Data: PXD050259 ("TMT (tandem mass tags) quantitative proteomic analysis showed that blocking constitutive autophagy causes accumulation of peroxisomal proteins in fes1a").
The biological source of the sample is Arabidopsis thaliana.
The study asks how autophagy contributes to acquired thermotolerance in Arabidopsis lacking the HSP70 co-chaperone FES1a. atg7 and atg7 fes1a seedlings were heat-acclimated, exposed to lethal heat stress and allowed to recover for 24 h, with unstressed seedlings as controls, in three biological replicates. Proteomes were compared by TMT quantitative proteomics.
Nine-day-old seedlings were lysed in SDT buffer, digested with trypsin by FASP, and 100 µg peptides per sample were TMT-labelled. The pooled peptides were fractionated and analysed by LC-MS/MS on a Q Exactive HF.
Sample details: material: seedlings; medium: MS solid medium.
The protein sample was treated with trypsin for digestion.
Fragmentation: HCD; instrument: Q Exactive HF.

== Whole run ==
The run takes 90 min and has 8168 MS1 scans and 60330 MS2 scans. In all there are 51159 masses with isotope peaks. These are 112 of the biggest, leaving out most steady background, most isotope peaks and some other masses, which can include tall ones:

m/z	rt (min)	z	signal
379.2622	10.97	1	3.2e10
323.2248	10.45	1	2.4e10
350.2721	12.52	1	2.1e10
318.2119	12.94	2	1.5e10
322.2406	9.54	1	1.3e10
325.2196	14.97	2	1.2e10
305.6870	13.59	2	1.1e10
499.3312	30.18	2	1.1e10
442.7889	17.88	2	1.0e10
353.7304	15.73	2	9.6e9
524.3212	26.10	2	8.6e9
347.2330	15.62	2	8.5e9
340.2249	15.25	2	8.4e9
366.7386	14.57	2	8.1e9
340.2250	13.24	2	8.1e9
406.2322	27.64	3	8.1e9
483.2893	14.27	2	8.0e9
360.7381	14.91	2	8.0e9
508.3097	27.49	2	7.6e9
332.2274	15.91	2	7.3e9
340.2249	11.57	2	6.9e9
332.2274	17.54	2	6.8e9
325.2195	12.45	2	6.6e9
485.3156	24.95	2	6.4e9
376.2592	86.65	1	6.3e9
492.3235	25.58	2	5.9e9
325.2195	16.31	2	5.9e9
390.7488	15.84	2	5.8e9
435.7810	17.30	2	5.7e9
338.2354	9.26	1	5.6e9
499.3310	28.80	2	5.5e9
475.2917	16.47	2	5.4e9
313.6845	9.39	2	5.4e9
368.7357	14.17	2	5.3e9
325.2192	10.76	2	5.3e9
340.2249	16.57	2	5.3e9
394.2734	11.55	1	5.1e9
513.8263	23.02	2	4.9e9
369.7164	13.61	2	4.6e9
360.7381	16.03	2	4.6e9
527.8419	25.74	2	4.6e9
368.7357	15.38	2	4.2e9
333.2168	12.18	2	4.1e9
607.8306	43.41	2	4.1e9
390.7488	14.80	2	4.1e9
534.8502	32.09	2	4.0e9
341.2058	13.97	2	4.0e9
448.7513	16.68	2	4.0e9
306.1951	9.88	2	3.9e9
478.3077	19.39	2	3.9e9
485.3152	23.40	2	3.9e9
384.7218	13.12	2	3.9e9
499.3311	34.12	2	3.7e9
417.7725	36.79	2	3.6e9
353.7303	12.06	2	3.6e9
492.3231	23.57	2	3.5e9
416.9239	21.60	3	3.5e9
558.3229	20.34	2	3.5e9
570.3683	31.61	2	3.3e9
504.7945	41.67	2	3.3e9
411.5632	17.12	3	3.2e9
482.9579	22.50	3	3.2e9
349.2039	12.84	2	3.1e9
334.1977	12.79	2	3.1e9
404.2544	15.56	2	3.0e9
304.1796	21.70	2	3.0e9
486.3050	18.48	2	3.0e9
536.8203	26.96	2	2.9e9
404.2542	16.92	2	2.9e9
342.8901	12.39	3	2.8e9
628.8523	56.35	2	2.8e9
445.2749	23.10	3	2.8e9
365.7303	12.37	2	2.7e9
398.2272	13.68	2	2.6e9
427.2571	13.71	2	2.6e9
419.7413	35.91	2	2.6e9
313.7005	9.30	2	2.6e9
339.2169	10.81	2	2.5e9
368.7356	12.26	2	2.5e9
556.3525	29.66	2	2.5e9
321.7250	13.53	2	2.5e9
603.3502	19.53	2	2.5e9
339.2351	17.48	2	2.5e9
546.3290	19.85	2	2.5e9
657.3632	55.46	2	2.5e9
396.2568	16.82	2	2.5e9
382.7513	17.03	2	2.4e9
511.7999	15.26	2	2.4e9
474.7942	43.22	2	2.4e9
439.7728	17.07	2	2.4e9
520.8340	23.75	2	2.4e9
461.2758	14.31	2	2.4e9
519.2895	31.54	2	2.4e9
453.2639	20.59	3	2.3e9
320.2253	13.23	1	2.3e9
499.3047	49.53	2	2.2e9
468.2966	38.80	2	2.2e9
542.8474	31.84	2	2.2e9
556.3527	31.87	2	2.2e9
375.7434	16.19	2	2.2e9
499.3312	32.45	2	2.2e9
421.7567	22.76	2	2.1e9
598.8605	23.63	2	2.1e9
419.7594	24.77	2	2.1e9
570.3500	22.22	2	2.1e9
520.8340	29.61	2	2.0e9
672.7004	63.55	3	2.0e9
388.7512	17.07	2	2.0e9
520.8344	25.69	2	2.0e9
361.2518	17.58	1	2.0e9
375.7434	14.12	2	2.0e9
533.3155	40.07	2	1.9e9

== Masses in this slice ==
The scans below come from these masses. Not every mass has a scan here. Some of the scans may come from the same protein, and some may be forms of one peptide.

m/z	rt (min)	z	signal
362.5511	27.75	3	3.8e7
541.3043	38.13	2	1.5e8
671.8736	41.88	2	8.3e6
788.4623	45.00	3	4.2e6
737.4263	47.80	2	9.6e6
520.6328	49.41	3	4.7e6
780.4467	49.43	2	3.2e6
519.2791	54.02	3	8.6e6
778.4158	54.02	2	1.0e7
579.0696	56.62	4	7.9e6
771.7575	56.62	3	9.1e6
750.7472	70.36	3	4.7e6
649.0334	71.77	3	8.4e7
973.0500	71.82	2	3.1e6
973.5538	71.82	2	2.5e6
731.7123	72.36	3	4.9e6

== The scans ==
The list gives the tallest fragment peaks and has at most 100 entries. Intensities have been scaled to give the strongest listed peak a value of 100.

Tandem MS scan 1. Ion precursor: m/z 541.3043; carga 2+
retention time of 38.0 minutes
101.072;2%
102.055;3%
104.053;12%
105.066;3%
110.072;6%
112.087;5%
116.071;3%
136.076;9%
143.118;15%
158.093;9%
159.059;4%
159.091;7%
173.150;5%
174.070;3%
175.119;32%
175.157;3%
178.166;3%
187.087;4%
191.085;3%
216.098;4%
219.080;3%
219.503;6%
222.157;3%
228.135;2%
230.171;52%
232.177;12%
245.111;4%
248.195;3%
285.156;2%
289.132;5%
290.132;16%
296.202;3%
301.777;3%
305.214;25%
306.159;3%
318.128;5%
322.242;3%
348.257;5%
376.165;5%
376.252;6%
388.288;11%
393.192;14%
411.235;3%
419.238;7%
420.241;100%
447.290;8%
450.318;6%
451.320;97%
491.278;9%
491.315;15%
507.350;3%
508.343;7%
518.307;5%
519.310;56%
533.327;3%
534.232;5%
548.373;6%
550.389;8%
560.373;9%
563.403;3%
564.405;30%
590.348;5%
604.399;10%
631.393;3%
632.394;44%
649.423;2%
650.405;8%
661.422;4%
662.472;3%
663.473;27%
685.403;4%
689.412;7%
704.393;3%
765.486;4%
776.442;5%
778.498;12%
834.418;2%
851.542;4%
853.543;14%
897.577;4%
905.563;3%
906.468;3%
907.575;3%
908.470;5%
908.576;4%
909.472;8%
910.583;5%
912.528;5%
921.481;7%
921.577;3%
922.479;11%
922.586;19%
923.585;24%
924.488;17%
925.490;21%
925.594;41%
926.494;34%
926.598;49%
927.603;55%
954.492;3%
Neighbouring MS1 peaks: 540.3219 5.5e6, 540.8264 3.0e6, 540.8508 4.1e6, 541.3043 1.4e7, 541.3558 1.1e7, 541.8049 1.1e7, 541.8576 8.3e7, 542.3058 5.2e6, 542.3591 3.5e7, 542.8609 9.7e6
Identified fragments:
  175.119 y1 +R
  306.159 y2 +M
  393.192 y3 +S
  376.252 b1 +[+304.2071]-A
  447.290 b2 +A
  560.373 b3 +L
  689.412 b4 +E
  776.442 b5 +S
  158.093 y1-NH3
  289.132 y2-NH3
  376.165 y3-NH3
  348.257 a1
  661.422 a4
  102.055 imm E
  104.053 imm M
  112.087 imm R-NH3
  305.214 tag ion
Best hit: [+304.2071]-AALESMR
Assignment confidence: 90%
Alternatives: none in contention

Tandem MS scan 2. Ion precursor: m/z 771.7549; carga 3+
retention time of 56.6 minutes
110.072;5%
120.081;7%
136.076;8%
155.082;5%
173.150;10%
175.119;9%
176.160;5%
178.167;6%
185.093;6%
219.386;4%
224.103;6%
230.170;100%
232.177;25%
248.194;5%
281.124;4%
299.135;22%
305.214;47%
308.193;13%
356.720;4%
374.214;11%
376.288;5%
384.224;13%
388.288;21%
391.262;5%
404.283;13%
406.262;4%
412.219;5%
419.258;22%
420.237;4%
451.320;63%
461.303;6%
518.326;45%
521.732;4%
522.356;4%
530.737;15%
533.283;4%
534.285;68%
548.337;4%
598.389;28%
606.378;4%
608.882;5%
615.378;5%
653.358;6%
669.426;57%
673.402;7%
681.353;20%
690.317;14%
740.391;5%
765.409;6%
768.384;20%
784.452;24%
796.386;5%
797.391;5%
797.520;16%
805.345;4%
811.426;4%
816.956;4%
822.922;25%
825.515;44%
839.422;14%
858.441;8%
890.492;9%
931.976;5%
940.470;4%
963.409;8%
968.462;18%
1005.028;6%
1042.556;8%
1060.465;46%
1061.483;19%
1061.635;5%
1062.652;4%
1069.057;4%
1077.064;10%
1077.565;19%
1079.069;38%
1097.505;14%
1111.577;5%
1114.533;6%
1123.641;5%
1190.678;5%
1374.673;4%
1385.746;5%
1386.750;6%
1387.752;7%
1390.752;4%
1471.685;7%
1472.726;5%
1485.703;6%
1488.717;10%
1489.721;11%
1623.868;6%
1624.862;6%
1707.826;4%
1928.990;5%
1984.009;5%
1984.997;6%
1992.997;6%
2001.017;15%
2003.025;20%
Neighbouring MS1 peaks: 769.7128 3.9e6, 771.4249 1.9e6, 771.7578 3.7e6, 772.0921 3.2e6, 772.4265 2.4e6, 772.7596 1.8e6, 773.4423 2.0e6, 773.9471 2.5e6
Identified fragments:
  451.320 y1 +K[+304.2071]
  598.389 y2 +F
  669.426 y3 +A
  784.452 y4 +D
  608.882 y5++ +K[+304.2071]
  673.402 y6++ +E
  816.956 y9++ +SAE
  890.492 y10++ +F
  419.258 b1 +[+304.2071]-N
  534.285 b2 +D
  681.353 b3 +F
  768.384 b4 +S
  839.422 b5 +A
  968.462 b6 +E
  1097.505 b7 +E
  765.409 b8++ +K[+304.2071]
  822.922 b9++ +D
  858.441 b10++ +A
  931.976 b11++ +F
  391.262 a1
  653.358 a3
  740.391 a4
  811.426 a5
  940.470 a6
  120.081 imm F
  305.214 tag ion
Best hit: [+304.2071]-NDFSAEEK[+304.2071]DAFK[+304.2071]
Assignment confidence: 99%
Alternatives: none in contention

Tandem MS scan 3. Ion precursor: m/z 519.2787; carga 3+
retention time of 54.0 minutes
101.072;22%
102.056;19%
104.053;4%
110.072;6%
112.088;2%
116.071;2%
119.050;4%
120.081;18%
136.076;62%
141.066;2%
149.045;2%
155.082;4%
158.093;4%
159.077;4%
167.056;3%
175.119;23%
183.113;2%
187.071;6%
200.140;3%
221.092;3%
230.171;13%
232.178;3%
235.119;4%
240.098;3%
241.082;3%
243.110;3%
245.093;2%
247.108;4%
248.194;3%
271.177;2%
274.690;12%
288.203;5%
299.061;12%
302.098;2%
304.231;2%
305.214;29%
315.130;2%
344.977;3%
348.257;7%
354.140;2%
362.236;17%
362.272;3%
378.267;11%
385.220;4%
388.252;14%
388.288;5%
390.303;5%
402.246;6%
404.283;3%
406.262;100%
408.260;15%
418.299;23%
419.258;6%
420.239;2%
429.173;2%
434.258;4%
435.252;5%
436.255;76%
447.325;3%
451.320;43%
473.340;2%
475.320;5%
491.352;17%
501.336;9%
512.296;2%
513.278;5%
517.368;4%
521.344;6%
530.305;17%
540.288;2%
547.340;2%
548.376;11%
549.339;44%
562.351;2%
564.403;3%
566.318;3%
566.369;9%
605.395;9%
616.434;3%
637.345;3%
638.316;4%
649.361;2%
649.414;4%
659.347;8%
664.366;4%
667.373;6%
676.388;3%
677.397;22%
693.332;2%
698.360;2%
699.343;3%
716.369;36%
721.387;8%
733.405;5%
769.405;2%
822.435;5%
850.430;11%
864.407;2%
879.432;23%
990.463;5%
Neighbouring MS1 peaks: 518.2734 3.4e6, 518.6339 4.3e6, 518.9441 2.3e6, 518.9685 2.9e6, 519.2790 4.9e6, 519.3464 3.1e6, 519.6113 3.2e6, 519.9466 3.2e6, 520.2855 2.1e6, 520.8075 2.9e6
Identified fragments:
  175.119 y1 +R
  288.203 y2 +I
  402.246 y3 +N
  530.305 y4 +Q
  659.347 y5 +E
  716.369 y6 +G
  879.432 y7 +Y
  436.255 b1 +[+304.2071]-M
  549.339 b2 +L
  677.397 b3 +Q
  158.093 y1-NH3
  271.177 y2-NH3
  385.220 y3-NH3
  512.296 y4-H2O
  698.360 y6-H2O
  699.343 y6-NH3
  990.463 y8-NH3
  408.260 a1
  521.344 a2
  513.278 parent-H2O+++
  315.130 int. GEQ
  429.173 int. GEQN
  101.072 imm Q
  102.056 imm E
  104.053 imm M
  112.088 imm R-NH3
  136.076 imm Y
  305.214 tag ion
Best hit: [+304.2071]-MLQYGEQNIR
Assignment confidence: 99%
Alternatives: none in contention

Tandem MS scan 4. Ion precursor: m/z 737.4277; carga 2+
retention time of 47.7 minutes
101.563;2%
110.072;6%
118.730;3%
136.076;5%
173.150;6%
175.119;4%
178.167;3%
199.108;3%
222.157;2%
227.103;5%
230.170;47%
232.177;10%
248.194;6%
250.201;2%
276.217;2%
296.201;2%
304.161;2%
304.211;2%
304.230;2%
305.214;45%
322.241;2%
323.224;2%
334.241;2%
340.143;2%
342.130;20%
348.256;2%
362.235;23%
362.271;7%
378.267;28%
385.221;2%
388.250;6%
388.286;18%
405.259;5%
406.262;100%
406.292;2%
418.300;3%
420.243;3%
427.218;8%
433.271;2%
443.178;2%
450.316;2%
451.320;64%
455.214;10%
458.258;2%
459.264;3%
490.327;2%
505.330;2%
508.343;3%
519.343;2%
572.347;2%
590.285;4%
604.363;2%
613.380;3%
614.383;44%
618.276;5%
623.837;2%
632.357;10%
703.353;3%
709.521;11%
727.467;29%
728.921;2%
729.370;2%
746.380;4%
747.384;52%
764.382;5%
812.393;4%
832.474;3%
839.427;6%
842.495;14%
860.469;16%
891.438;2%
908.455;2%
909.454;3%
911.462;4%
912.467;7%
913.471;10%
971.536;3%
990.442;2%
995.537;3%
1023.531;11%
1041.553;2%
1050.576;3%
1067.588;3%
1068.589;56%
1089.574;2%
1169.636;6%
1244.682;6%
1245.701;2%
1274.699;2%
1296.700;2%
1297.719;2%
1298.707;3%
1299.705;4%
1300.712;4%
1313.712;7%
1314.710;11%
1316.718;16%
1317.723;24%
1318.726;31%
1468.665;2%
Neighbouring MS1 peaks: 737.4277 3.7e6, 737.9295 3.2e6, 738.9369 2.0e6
Identified fragments:
  451.320 y1 +K[+304.2071]
  614.383 y2 +Y
  727.467 y3 +I
  842.495 y4 +D
  971.536 y5 +E
  1068.589 y6 +P
  406.262 b1 +[+304.2071]-T
  632.357 b3 +PE
  747.384 b4 +D
  860.469 b5 +I
  1023.531 b6 +Y
  1050.576 y6-H2O
  729.370 b4-H2O
  378.267 a1
  604.363 a3
  832.474 a5
  995.537 a6
  199.108 int. PE-CO
  227.103 int. PE
  342.130 int. PED
  455.214 int. PEDI
  618.276 int. PEDIY
  136.076 imm Y
  305.214 tag ion
Best hit: [+304.2071]-TPEDIYK[+304.2071]
Assignment confidence: 99%
Alternatives: none in contention

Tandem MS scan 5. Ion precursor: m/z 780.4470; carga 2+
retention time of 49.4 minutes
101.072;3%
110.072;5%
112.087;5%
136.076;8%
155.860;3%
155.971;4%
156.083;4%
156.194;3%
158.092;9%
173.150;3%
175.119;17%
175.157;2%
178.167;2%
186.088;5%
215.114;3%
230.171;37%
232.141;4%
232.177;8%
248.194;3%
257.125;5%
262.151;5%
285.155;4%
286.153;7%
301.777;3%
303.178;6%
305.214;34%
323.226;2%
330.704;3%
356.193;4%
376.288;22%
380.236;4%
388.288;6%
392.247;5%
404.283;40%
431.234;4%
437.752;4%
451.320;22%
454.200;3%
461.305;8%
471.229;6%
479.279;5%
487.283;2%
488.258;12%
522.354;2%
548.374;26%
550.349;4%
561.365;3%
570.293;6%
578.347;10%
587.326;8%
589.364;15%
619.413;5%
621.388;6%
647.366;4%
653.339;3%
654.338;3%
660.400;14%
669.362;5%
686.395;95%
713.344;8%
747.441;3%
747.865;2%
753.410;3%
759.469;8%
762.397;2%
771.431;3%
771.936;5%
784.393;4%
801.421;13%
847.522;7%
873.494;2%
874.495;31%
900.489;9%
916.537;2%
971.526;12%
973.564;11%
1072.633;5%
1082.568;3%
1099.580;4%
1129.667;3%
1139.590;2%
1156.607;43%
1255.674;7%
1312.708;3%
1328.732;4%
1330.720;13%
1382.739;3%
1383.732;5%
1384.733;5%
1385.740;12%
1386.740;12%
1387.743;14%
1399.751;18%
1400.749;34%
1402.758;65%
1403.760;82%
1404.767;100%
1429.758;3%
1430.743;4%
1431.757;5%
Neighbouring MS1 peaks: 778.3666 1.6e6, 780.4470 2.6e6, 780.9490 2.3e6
Identified fragments:
  175.119 y1 +R
  232.141 y2 +G
  303.178 y3 +A
  431.234 y4 +Q
  488.258 y5 +G
  587.326 y6 +V
  686.395 y7 +V
  801.421 y8 +D
  900.489 y9 +V
  971.526 y10 +A
  1099.580 y11 +Q
  1156.607 y12 +G
  404.283 b1 +[+304.2071]-V
  461.305 b2 +G
  589.364 b3 +Q
  660.400 b4 +A
  759.469 b5 +V
  874.495 b6 +D
  973.564 b7 +V
  1072.633 b8 +V
  158.092 y1-NH3
  215.114 y2-NH3
  286.153 y3-NH3
  471.229 y5-NH3
  669.362 y7-NH3
  784.393 y8-NH3
  1082.568 y11-NH3
  1139.590 y12-NH3
  376.288 a1
  561.365 a3
  771.936 parent-NH3++
  257.125 int. GQA
  285.155 int. VGQ
  356.193 int. GQAV
  101.072 imm Q
  112.087 imm R-NH3
  305.214 tag ion
Best hit: [+304.2071]-VGQAVDVVGQAGR
Assignment confidence: 99%
Alternatives: none in contention

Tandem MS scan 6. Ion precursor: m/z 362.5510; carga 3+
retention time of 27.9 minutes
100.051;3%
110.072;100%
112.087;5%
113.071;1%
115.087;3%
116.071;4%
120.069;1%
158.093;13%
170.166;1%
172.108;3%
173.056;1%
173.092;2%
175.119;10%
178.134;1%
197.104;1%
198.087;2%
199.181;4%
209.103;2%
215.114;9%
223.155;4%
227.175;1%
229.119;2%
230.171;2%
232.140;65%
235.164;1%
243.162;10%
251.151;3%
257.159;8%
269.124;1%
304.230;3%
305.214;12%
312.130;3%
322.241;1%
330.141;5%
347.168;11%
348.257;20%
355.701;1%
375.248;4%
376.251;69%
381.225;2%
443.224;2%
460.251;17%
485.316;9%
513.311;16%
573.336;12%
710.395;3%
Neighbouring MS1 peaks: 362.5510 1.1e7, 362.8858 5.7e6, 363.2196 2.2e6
Identified fragments:
  175.119 y1 +R
  232.140 y2 +G
  347.168 y3 +D
  460.251 y4 +L
  573.336 y5 +L
  710.395 y6 +H
  355.701 y6++
  376.251 b1 +[+304.2071]-A
  513.311 b2 +H
  257.159 b2++
  158.093 y1-NH3
  215.114 y2-NH3
  330.141 y3-NH3
  443.224 y4-NH3
  348.257 a1
  485.316 a2
  173.056 int. DG
  199.181 int. LL-CO
  223.155 int. HL-CO
  227.175 int. LL
  229.119 int. LD
  251.151 int. HL
  110.072 imm H
  112.087 imm R-NH3
  305.214 tag ion
Best hit: [+304.2071]-AHLLDGR
Assignment confidence: 99%
Alternatives: none in contention

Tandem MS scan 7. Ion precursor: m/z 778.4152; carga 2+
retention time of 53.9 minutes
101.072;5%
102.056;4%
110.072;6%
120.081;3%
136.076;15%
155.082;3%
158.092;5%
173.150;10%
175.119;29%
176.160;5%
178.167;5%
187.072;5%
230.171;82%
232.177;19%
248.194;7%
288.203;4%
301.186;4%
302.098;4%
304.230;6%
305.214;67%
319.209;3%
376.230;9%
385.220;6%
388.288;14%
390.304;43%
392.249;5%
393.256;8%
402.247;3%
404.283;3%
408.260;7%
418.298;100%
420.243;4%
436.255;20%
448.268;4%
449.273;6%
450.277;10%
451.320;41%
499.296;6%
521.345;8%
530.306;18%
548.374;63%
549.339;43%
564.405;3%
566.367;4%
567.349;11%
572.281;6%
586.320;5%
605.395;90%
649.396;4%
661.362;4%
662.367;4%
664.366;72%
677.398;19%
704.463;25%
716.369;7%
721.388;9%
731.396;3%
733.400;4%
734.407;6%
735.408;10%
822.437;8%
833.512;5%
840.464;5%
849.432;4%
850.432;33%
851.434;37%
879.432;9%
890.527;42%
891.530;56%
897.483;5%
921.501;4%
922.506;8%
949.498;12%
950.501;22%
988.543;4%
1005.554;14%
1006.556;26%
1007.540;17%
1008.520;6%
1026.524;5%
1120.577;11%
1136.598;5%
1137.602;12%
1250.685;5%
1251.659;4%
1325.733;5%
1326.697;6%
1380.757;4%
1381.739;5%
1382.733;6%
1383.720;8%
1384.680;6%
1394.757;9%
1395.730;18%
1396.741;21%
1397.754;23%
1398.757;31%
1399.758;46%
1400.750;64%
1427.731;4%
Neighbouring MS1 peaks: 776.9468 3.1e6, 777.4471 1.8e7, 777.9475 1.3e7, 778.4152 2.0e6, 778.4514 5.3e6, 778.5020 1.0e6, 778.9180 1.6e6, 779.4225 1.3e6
The same neutral mass as scan 3, at another charge and at about the same time. Shared peaks include that scan's b2, b3, y1, y2, y3, y4, y6 and y7.
Identified fragments:
  175.119 y1 +R
  288.203 y2 +I
  402.247 y3 +N
  530.306 y4 +Q
  716.369 y6 +GE
  879.432 y7 +Y
  1120.577 y9 +LQ
  436.255 b1 +[+304.2071]-M
  549.339 b2 +L
  677.398 b3 +Q
  840.464 b4 +Y
  897.483 b5 +G
  1026.524 b6 +E
  158.092 y1-NH3
  385.220 y3-NH3
  1008.520 b6-H2O
  408.260 a1
  521.345 a2
  101.072 imm Q
  102.056 imm E
  136.076 imm Y
  305.214 tag ion
Best hit: [+304.2071]-MLQYGEQNIR
Assignment confidence: 90%
Alternatives: none in contention

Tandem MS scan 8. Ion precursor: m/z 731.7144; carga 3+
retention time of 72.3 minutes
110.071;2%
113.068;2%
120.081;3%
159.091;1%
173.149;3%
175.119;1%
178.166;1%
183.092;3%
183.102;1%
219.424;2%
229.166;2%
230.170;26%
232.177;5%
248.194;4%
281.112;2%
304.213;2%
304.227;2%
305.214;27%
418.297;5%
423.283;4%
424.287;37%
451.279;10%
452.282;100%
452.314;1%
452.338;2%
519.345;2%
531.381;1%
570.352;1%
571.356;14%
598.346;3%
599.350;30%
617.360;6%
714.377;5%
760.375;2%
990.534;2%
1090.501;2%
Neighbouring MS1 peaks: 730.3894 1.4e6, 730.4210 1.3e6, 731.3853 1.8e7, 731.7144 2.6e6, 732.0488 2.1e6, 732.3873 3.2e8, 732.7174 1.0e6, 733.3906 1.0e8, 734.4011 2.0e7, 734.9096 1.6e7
Identified fragments:
  175.119 y1 +R
  760.375 y6
  1090.501 y9 +GSW
  418.297 b1 +[+304.2071]-L
  531.381 b2 +I
  990.534 b7
  110.071 imm H
  159.091 imm W
  305.214 tag ion
Best hit: [+304.2071]-LIGTEGDIGSWGHEYVR
Assignment confidence: 90%
Alternatives: none in contention

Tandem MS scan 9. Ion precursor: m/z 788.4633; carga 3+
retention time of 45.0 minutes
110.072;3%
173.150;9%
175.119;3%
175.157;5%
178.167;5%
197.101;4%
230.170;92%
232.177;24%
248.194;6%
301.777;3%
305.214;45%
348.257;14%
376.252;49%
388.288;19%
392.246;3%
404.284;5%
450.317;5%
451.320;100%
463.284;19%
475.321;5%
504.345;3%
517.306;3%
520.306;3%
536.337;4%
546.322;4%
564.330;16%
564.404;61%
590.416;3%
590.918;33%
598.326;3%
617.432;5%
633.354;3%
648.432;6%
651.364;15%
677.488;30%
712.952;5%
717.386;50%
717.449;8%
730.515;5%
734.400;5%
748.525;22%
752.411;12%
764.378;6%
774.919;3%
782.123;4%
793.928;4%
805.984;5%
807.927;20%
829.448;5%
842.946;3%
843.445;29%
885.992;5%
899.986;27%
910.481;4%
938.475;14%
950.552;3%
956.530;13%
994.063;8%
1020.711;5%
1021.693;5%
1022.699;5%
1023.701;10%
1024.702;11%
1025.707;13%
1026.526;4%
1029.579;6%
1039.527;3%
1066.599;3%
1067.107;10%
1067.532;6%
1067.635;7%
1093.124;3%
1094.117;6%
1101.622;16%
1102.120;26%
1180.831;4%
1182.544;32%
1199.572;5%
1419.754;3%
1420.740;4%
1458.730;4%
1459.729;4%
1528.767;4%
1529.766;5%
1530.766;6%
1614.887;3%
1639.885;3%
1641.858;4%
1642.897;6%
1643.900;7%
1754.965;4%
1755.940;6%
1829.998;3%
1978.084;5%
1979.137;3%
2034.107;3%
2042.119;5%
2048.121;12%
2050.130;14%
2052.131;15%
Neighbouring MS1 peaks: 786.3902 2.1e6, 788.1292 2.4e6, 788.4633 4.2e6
Identified fragments:
  451.320 y1 +K[+304.2071]
  564.404 y2 +I
  677.488 y3 +I
  748.525 y4 +A
  1180.831 y5 +K[+304.2071]
  590.918 y5++
  648.432 y6++ +D
  712.952 y7++ +E
  805.984 y9++ +GE
  950.552 y12++ +TST
  994.063 y13++ +S
  376.252 b1 +[+304.2071]-A
  463.284 b2 +S
  564.330 b3 +T
  651.364 b4 +S
  752.411 b5 +T
  938.475 b7 +GE
  1182.544 b9 +ED
  807.927 b10++ +K[+304.2071]
  843.445 b11++ +A
  899.986 b12++ +I
  956.530 b13++ +I
  730.515 y4-H2O
  546.322 b3-H2O
  633.354 b4-H2O
  734.400 b5-H2O
  348.257 a1
  536.337 a3
  910.481 a7
  782.123 parent-H2O+++
  504.345 int. K[+304.2071]A
  617.432 int. K[+304.2071]AI
  305.214 tag ion
Best hit: [+304.2071]-ASTSTGEEDK[+304.2071]AIIK[+304.2071] at M+1
Assignment confidence: 90%
Alternatives: none in contention

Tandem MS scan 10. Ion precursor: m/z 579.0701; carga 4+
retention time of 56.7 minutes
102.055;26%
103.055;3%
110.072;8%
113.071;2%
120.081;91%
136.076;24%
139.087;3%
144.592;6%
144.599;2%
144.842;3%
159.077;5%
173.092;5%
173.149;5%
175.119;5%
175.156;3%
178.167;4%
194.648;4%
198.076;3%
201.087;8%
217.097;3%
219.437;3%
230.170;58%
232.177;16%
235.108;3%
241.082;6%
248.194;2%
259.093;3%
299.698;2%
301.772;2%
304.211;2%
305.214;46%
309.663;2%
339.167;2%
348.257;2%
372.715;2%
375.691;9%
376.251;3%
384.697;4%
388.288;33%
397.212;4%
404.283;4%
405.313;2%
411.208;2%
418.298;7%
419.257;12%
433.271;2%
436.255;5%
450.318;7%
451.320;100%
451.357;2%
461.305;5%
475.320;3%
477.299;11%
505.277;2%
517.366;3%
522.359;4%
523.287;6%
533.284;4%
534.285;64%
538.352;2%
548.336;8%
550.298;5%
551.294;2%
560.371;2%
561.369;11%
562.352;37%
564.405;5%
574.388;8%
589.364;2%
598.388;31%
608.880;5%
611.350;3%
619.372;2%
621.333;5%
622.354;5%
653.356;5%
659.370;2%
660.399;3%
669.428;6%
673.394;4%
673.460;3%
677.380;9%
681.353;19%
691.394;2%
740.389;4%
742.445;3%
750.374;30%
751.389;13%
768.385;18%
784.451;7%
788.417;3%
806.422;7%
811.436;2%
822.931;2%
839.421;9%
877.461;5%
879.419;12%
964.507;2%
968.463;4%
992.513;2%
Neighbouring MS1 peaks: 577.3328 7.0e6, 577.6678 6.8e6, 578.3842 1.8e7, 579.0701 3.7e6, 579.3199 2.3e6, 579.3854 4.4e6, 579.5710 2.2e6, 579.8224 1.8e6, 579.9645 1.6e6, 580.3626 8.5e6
Same neutral mass as scan 2, at another charge and at about the same time. The peaks in common include scan 2's b4, b5, b6, y1, y2, y3, y4 and y5++.
Identified fragments:
  451.320 y1 +K[+304.2071]
  598.388 y2 +F
  299.698 y2++
  669.428 y3 +A
  784.451 y4 +D
  608.880 y5++ +K[+304.2071]
  419.257 b1 +[+304.2071]-N
  534.285 b2 +D
  681.353 b3 +F
  768.385 b4 +S
  839.421 b5 +A
  968.463 b6 +E
  750.374 b4-H2O
  653.356 a3
  740.389 a4
  159.077 int. SA
  173.092 int. AE-CO
  201.087 int. AE
  217.097 int. FS-H2O
  235.108 int. FS
  241.082 int. EE-H2O
  259.093 int. EE
  548.336 int. K[+304.2071]D
  562.352 int. EK[+304.2071]
  619.372 int. K[+304.2071]DA
  659.370 int. EK[+304.2071]D-H2O
  677.380 int. EK[+304.2071]D
  691.394 int. EEK[+304.2071]
  806.422 int. EEK[+304.2071]D
  102.055 imm E
  120.081 imm F
  305.214 tag ion
Best hit: [+304.2071]-NDFSAEEK[+304.2071]DAFK[+304.2071]
Assignment confidence: 99%
Alternatives: none in contention

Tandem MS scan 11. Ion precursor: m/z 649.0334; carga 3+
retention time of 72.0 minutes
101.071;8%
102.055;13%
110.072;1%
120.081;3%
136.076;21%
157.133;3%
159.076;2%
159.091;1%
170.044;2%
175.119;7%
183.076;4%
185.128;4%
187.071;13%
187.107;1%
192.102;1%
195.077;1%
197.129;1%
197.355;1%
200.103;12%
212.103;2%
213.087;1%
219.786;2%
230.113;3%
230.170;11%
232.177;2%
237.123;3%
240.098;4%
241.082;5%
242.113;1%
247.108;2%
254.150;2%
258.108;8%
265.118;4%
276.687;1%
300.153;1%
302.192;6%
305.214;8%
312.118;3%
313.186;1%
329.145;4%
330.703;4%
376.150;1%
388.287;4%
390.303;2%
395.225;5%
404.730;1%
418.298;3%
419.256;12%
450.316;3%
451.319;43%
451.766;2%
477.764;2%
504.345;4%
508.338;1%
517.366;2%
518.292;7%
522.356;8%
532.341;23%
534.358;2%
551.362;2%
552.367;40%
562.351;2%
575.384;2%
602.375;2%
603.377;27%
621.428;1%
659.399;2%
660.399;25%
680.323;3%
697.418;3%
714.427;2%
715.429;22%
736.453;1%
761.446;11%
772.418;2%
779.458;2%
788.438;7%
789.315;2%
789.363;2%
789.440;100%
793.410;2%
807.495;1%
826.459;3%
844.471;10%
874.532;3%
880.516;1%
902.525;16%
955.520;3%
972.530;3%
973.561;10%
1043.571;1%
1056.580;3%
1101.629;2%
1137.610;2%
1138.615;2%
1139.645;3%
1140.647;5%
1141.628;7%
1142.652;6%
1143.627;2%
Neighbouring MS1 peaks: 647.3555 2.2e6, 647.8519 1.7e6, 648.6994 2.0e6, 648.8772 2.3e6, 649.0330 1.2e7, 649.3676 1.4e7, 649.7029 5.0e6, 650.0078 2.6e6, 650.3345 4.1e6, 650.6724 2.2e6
Identified fragments:
  451.319 y1 +K[+304.2071]
  552.367 y2 +T
  276.687 y2++
  715.429 y3 +Y
  844.471 y4 +E
  972.530 y5 +Q
  1043.571 y6 +A
  419.256 b1 +[+304.2071]-N
  532.341 b2 +L
  603.377 b3 +A
  660.399 b4 +G
  789.440 b5 +E
  902.525 b6 +I
  973.561 b7 +A
  1101.629 b8 +Q
  534.358 y2-H2O
  697.418 y3-H2O
  826.459 y4-H2O
  477.764 y5-H2O++
  772.418 b5-NH3
  504.345 a2
  575.384 a3
  761.446 a5
  874.532 a6
  157.133 int. LA-CO
  159.076 int. GE-CO
  185.128 int. LA
  187.071 int. GE
  200.103 int. AQ
  230.113 int. QE-CO
  237.123 int. YT-CO
  240.098 int. QE-H2O
  247.108 int. YT-H2O
  258.108 int. QE
  265.118 int. YT
  300.153 int. GEI
  313.186 int. IAQ
  329.145 int. AQE
  101.071 imm Q
  102.055 imm E
  136.076 imm Y
  305.214 tag ion
Best hit: [+304.2071]-NLAGEIAQEYTK[+304.2071]
Assignment confidence: 99%
Alternatives: none in contention

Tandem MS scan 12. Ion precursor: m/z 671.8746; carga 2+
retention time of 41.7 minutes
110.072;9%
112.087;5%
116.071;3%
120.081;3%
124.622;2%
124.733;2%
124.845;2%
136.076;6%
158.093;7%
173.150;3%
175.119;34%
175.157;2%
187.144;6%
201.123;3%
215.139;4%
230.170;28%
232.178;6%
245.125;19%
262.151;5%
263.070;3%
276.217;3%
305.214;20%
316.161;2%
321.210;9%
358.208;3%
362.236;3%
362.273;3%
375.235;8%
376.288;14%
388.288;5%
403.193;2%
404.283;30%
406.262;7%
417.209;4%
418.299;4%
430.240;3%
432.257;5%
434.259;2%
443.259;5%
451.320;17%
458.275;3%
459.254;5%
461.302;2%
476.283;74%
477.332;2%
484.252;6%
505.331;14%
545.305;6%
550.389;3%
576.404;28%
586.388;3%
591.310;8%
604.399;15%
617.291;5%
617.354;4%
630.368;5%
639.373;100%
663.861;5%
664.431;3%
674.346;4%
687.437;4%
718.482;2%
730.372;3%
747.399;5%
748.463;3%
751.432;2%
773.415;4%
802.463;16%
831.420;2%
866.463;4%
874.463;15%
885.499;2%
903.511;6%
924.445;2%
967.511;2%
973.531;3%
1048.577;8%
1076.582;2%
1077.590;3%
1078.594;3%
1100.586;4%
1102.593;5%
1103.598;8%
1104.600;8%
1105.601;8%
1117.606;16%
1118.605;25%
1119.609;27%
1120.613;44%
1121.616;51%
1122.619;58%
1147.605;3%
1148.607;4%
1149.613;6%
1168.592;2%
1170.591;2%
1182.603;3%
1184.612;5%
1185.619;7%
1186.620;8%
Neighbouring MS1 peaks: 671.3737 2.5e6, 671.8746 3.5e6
Identified fragments:
  175.119 y1 +R
  262.151 y2 +S
  375.235 y3 +L
  476.283 y4 +T
  591.310 y5 +D
  404.283 b1 +[+304.2071]-V
  505.331 b2 +T
  604.399 b3 +V
  751.432 b4 +M[+15.9949]
  866.463 b5 +D
  967.511 b6 +T
  158.093 y1-NH3
  245.125 y2-NH3
  358.208 y3-NH3
  458.275 y4-H2O
  459.254 y4-NH3
  674.346 y6-CH4SO
  773.415 y7-CH4SO
  874.463 y8-CH4SO
  586.388 b3-H2O
  687.437 b4-CH4SO
  802.463 b5-CH4SO
  903.511 b6-CH4SO
  1149.613 b8-H2O
  376.288 a1
  477.332 a2
  576.404 a3
  639.373 parent-CH4SO++
  112.087 imm R-NH3
  305.214 tag ion
Best hit: [+304.2071]-VTVM[+15.9949]DTLSR at M+1
Assignment confidence: 99%
Alternatives: none in contention

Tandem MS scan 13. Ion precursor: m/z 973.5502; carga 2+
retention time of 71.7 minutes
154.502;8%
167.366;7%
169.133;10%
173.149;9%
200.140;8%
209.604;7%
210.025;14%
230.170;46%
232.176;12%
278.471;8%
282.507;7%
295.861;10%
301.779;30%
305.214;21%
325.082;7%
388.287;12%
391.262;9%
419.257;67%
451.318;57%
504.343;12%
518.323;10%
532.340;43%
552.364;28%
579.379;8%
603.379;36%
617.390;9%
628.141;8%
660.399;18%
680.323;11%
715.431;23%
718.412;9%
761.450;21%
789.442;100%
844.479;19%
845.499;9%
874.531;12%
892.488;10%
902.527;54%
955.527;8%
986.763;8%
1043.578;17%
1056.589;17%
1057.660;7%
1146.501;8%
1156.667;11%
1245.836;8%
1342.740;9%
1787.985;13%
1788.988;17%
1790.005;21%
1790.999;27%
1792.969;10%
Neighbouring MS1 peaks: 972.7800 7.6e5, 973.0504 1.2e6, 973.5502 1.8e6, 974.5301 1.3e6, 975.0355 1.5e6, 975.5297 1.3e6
Identified fragments:
  451.318 y1 +K[+304.2071]
  552.364 y2 +T
  715.431 y3 +Y
  844.479 y4 +E
  1043.578 y6 +AQ
  419.257 b1 +[+304.2071]-N
  532.340 b2 +L
  603.379 b3 +A
  660.399 b4 +G
  789.442 b5 +E
  902.527 b6 +I
  391.262 a1
  504.343 a2
  761.450 a5
  874.531 a6
  305.214 tag ion
Best hit: [+304.2071]-NLAGEIAQEYTK[+304.2071] at M+1
Assignment confidence: 99%
Alternatives: none in contention

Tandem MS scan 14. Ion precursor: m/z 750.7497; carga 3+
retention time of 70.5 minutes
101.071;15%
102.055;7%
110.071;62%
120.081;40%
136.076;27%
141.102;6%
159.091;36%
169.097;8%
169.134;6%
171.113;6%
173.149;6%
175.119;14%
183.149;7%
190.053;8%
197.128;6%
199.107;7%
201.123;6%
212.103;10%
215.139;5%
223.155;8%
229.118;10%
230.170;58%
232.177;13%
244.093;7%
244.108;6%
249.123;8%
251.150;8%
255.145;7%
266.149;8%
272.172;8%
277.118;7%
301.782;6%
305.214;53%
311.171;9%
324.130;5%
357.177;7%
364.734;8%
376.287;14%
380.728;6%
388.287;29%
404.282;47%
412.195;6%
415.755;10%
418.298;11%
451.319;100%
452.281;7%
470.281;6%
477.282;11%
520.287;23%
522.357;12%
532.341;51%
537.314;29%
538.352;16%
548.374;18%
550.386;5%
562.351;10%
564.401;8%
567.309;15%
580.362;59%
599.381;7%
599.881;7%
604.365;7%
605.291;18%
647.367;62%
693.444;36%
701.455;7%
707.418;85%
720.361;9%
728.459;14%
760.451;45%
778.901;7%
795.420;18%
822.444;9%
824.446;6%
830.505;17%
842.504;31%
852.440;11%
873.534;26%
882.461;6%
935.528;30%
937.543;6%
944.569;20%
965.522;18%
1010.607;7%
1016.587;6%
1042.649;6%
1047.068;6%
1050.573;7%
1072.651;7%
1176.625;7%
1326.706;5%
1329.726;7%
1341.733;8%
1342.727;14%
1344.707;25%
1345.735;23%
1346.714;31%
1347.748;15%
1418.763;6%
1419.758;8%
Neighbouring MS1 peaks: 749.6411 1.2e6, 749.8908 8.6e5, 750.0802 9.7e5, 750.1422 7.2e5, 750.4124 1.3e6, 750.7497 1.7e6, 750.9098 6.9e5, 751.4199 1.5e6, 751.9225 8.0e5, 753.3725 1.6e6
Identified fragments:
  451.319 y1 +K[+304.2071]
  580.362 y2 +E
  693.444 y3 +L
  830.505 y4 +H
  415.755 y4++
  404.282 b1 +[+304.2071]-V
  532.341 b2 +Q
  647.367 b3 +D
  760.451 b4 +L
  873.534 b5 +L
  944.569 b6 +A
  562.351 y2-H2O
  376.287 a1
  324.130 int. GEH
  357.177 int. QDL
  101.071 imm Q
  102.055 imm E
  110.071 imm H
  305.214 tag ion
Best hit: [+304.2071]-VQDLLAQC[+57.0215]GEHLEK[+304.2071] at M+2
Assignment confidence: 98%
Alternatives: none in contention

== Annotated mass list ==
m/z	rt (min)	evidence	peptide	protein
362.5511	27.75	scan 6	[+304.2071]-AHLLDGR	RPN1A (or a close relative)
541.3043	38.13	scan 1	[+304.2071]-AALESMR	RPN1A
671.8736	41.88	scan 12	[+304.2071]-VTVM[+15.9949]DTLSR at M+1	RPN1A (or a close relative)
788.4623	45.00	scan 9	[+304.2071]-ASTSTGEEDK[+304.2071]AIIK[+304.2071] at M+1	-
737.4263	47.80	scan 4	[+304.2071]-TPEDIYK[+304.2071]	RPN1A (or a close relative)
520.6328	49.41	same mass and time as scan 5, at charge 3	[+304.2071]-VGQAVDVVGQAGR	RPN1A (or a close relative)
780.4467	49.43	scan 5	[+304.2071]-VGQAVDVVGQAGR	RPN1A (or a close relative)
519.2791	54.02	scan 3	[+304.2071]-MLQYGEQNIR	RPN1A
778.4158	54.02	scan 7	[+304.2071]-MLQYGEQNIR	RPN1A
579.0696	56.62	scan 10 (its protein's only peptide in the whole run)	[+304.2071]-NDFSAEEK[+304.2071]DAFK[+304.2071]	ER membrane protein complex subunit 10 (A0A654EWV8) (rests on one peptide)
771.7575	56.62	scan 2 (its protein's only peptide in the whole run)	[+304.2071]-NDFSAEEK[+304.2071]DAFK[+304.2071]	ER membrane protein complex subunit 10 (A0A654EWV8) (rests on one peptide)
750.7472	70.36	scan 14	[+304.2071]-VQDLLAQC[+57.0215]GEHLEK[+304.2071] at M+2	RPN1A
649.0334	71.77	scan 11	[+304.2071]-NLAGEIAQEYTK[+304.2071]	RPN1A
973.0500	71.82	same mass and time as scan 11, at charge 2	[+304.2071]-NLAGEIAQEYTK[+304.2071]	RPN1A
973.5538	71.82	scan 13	[+304.2071]-NLAGEIAQEYTK[+304.2071] at M+1	RPN1A
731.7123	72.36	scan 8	[+304.2071]-LIGTEGDIGSWGHEYVR	RPN1A

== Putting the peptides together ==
- Scans 1, 3, 4, 5, 6, 7, 8, 11, 12, 13 and 14: 9 peptides of 26S proteasome non-ATPase regulatory subunit 2 homolog A (RPN1A, Q9SIV2). These scans cover residues 67-73, 140-168, 343-356, 614-627, 660-669, 686-694 and 828-840 of its 891 residues. 4 of the peptides could also come from a close relative.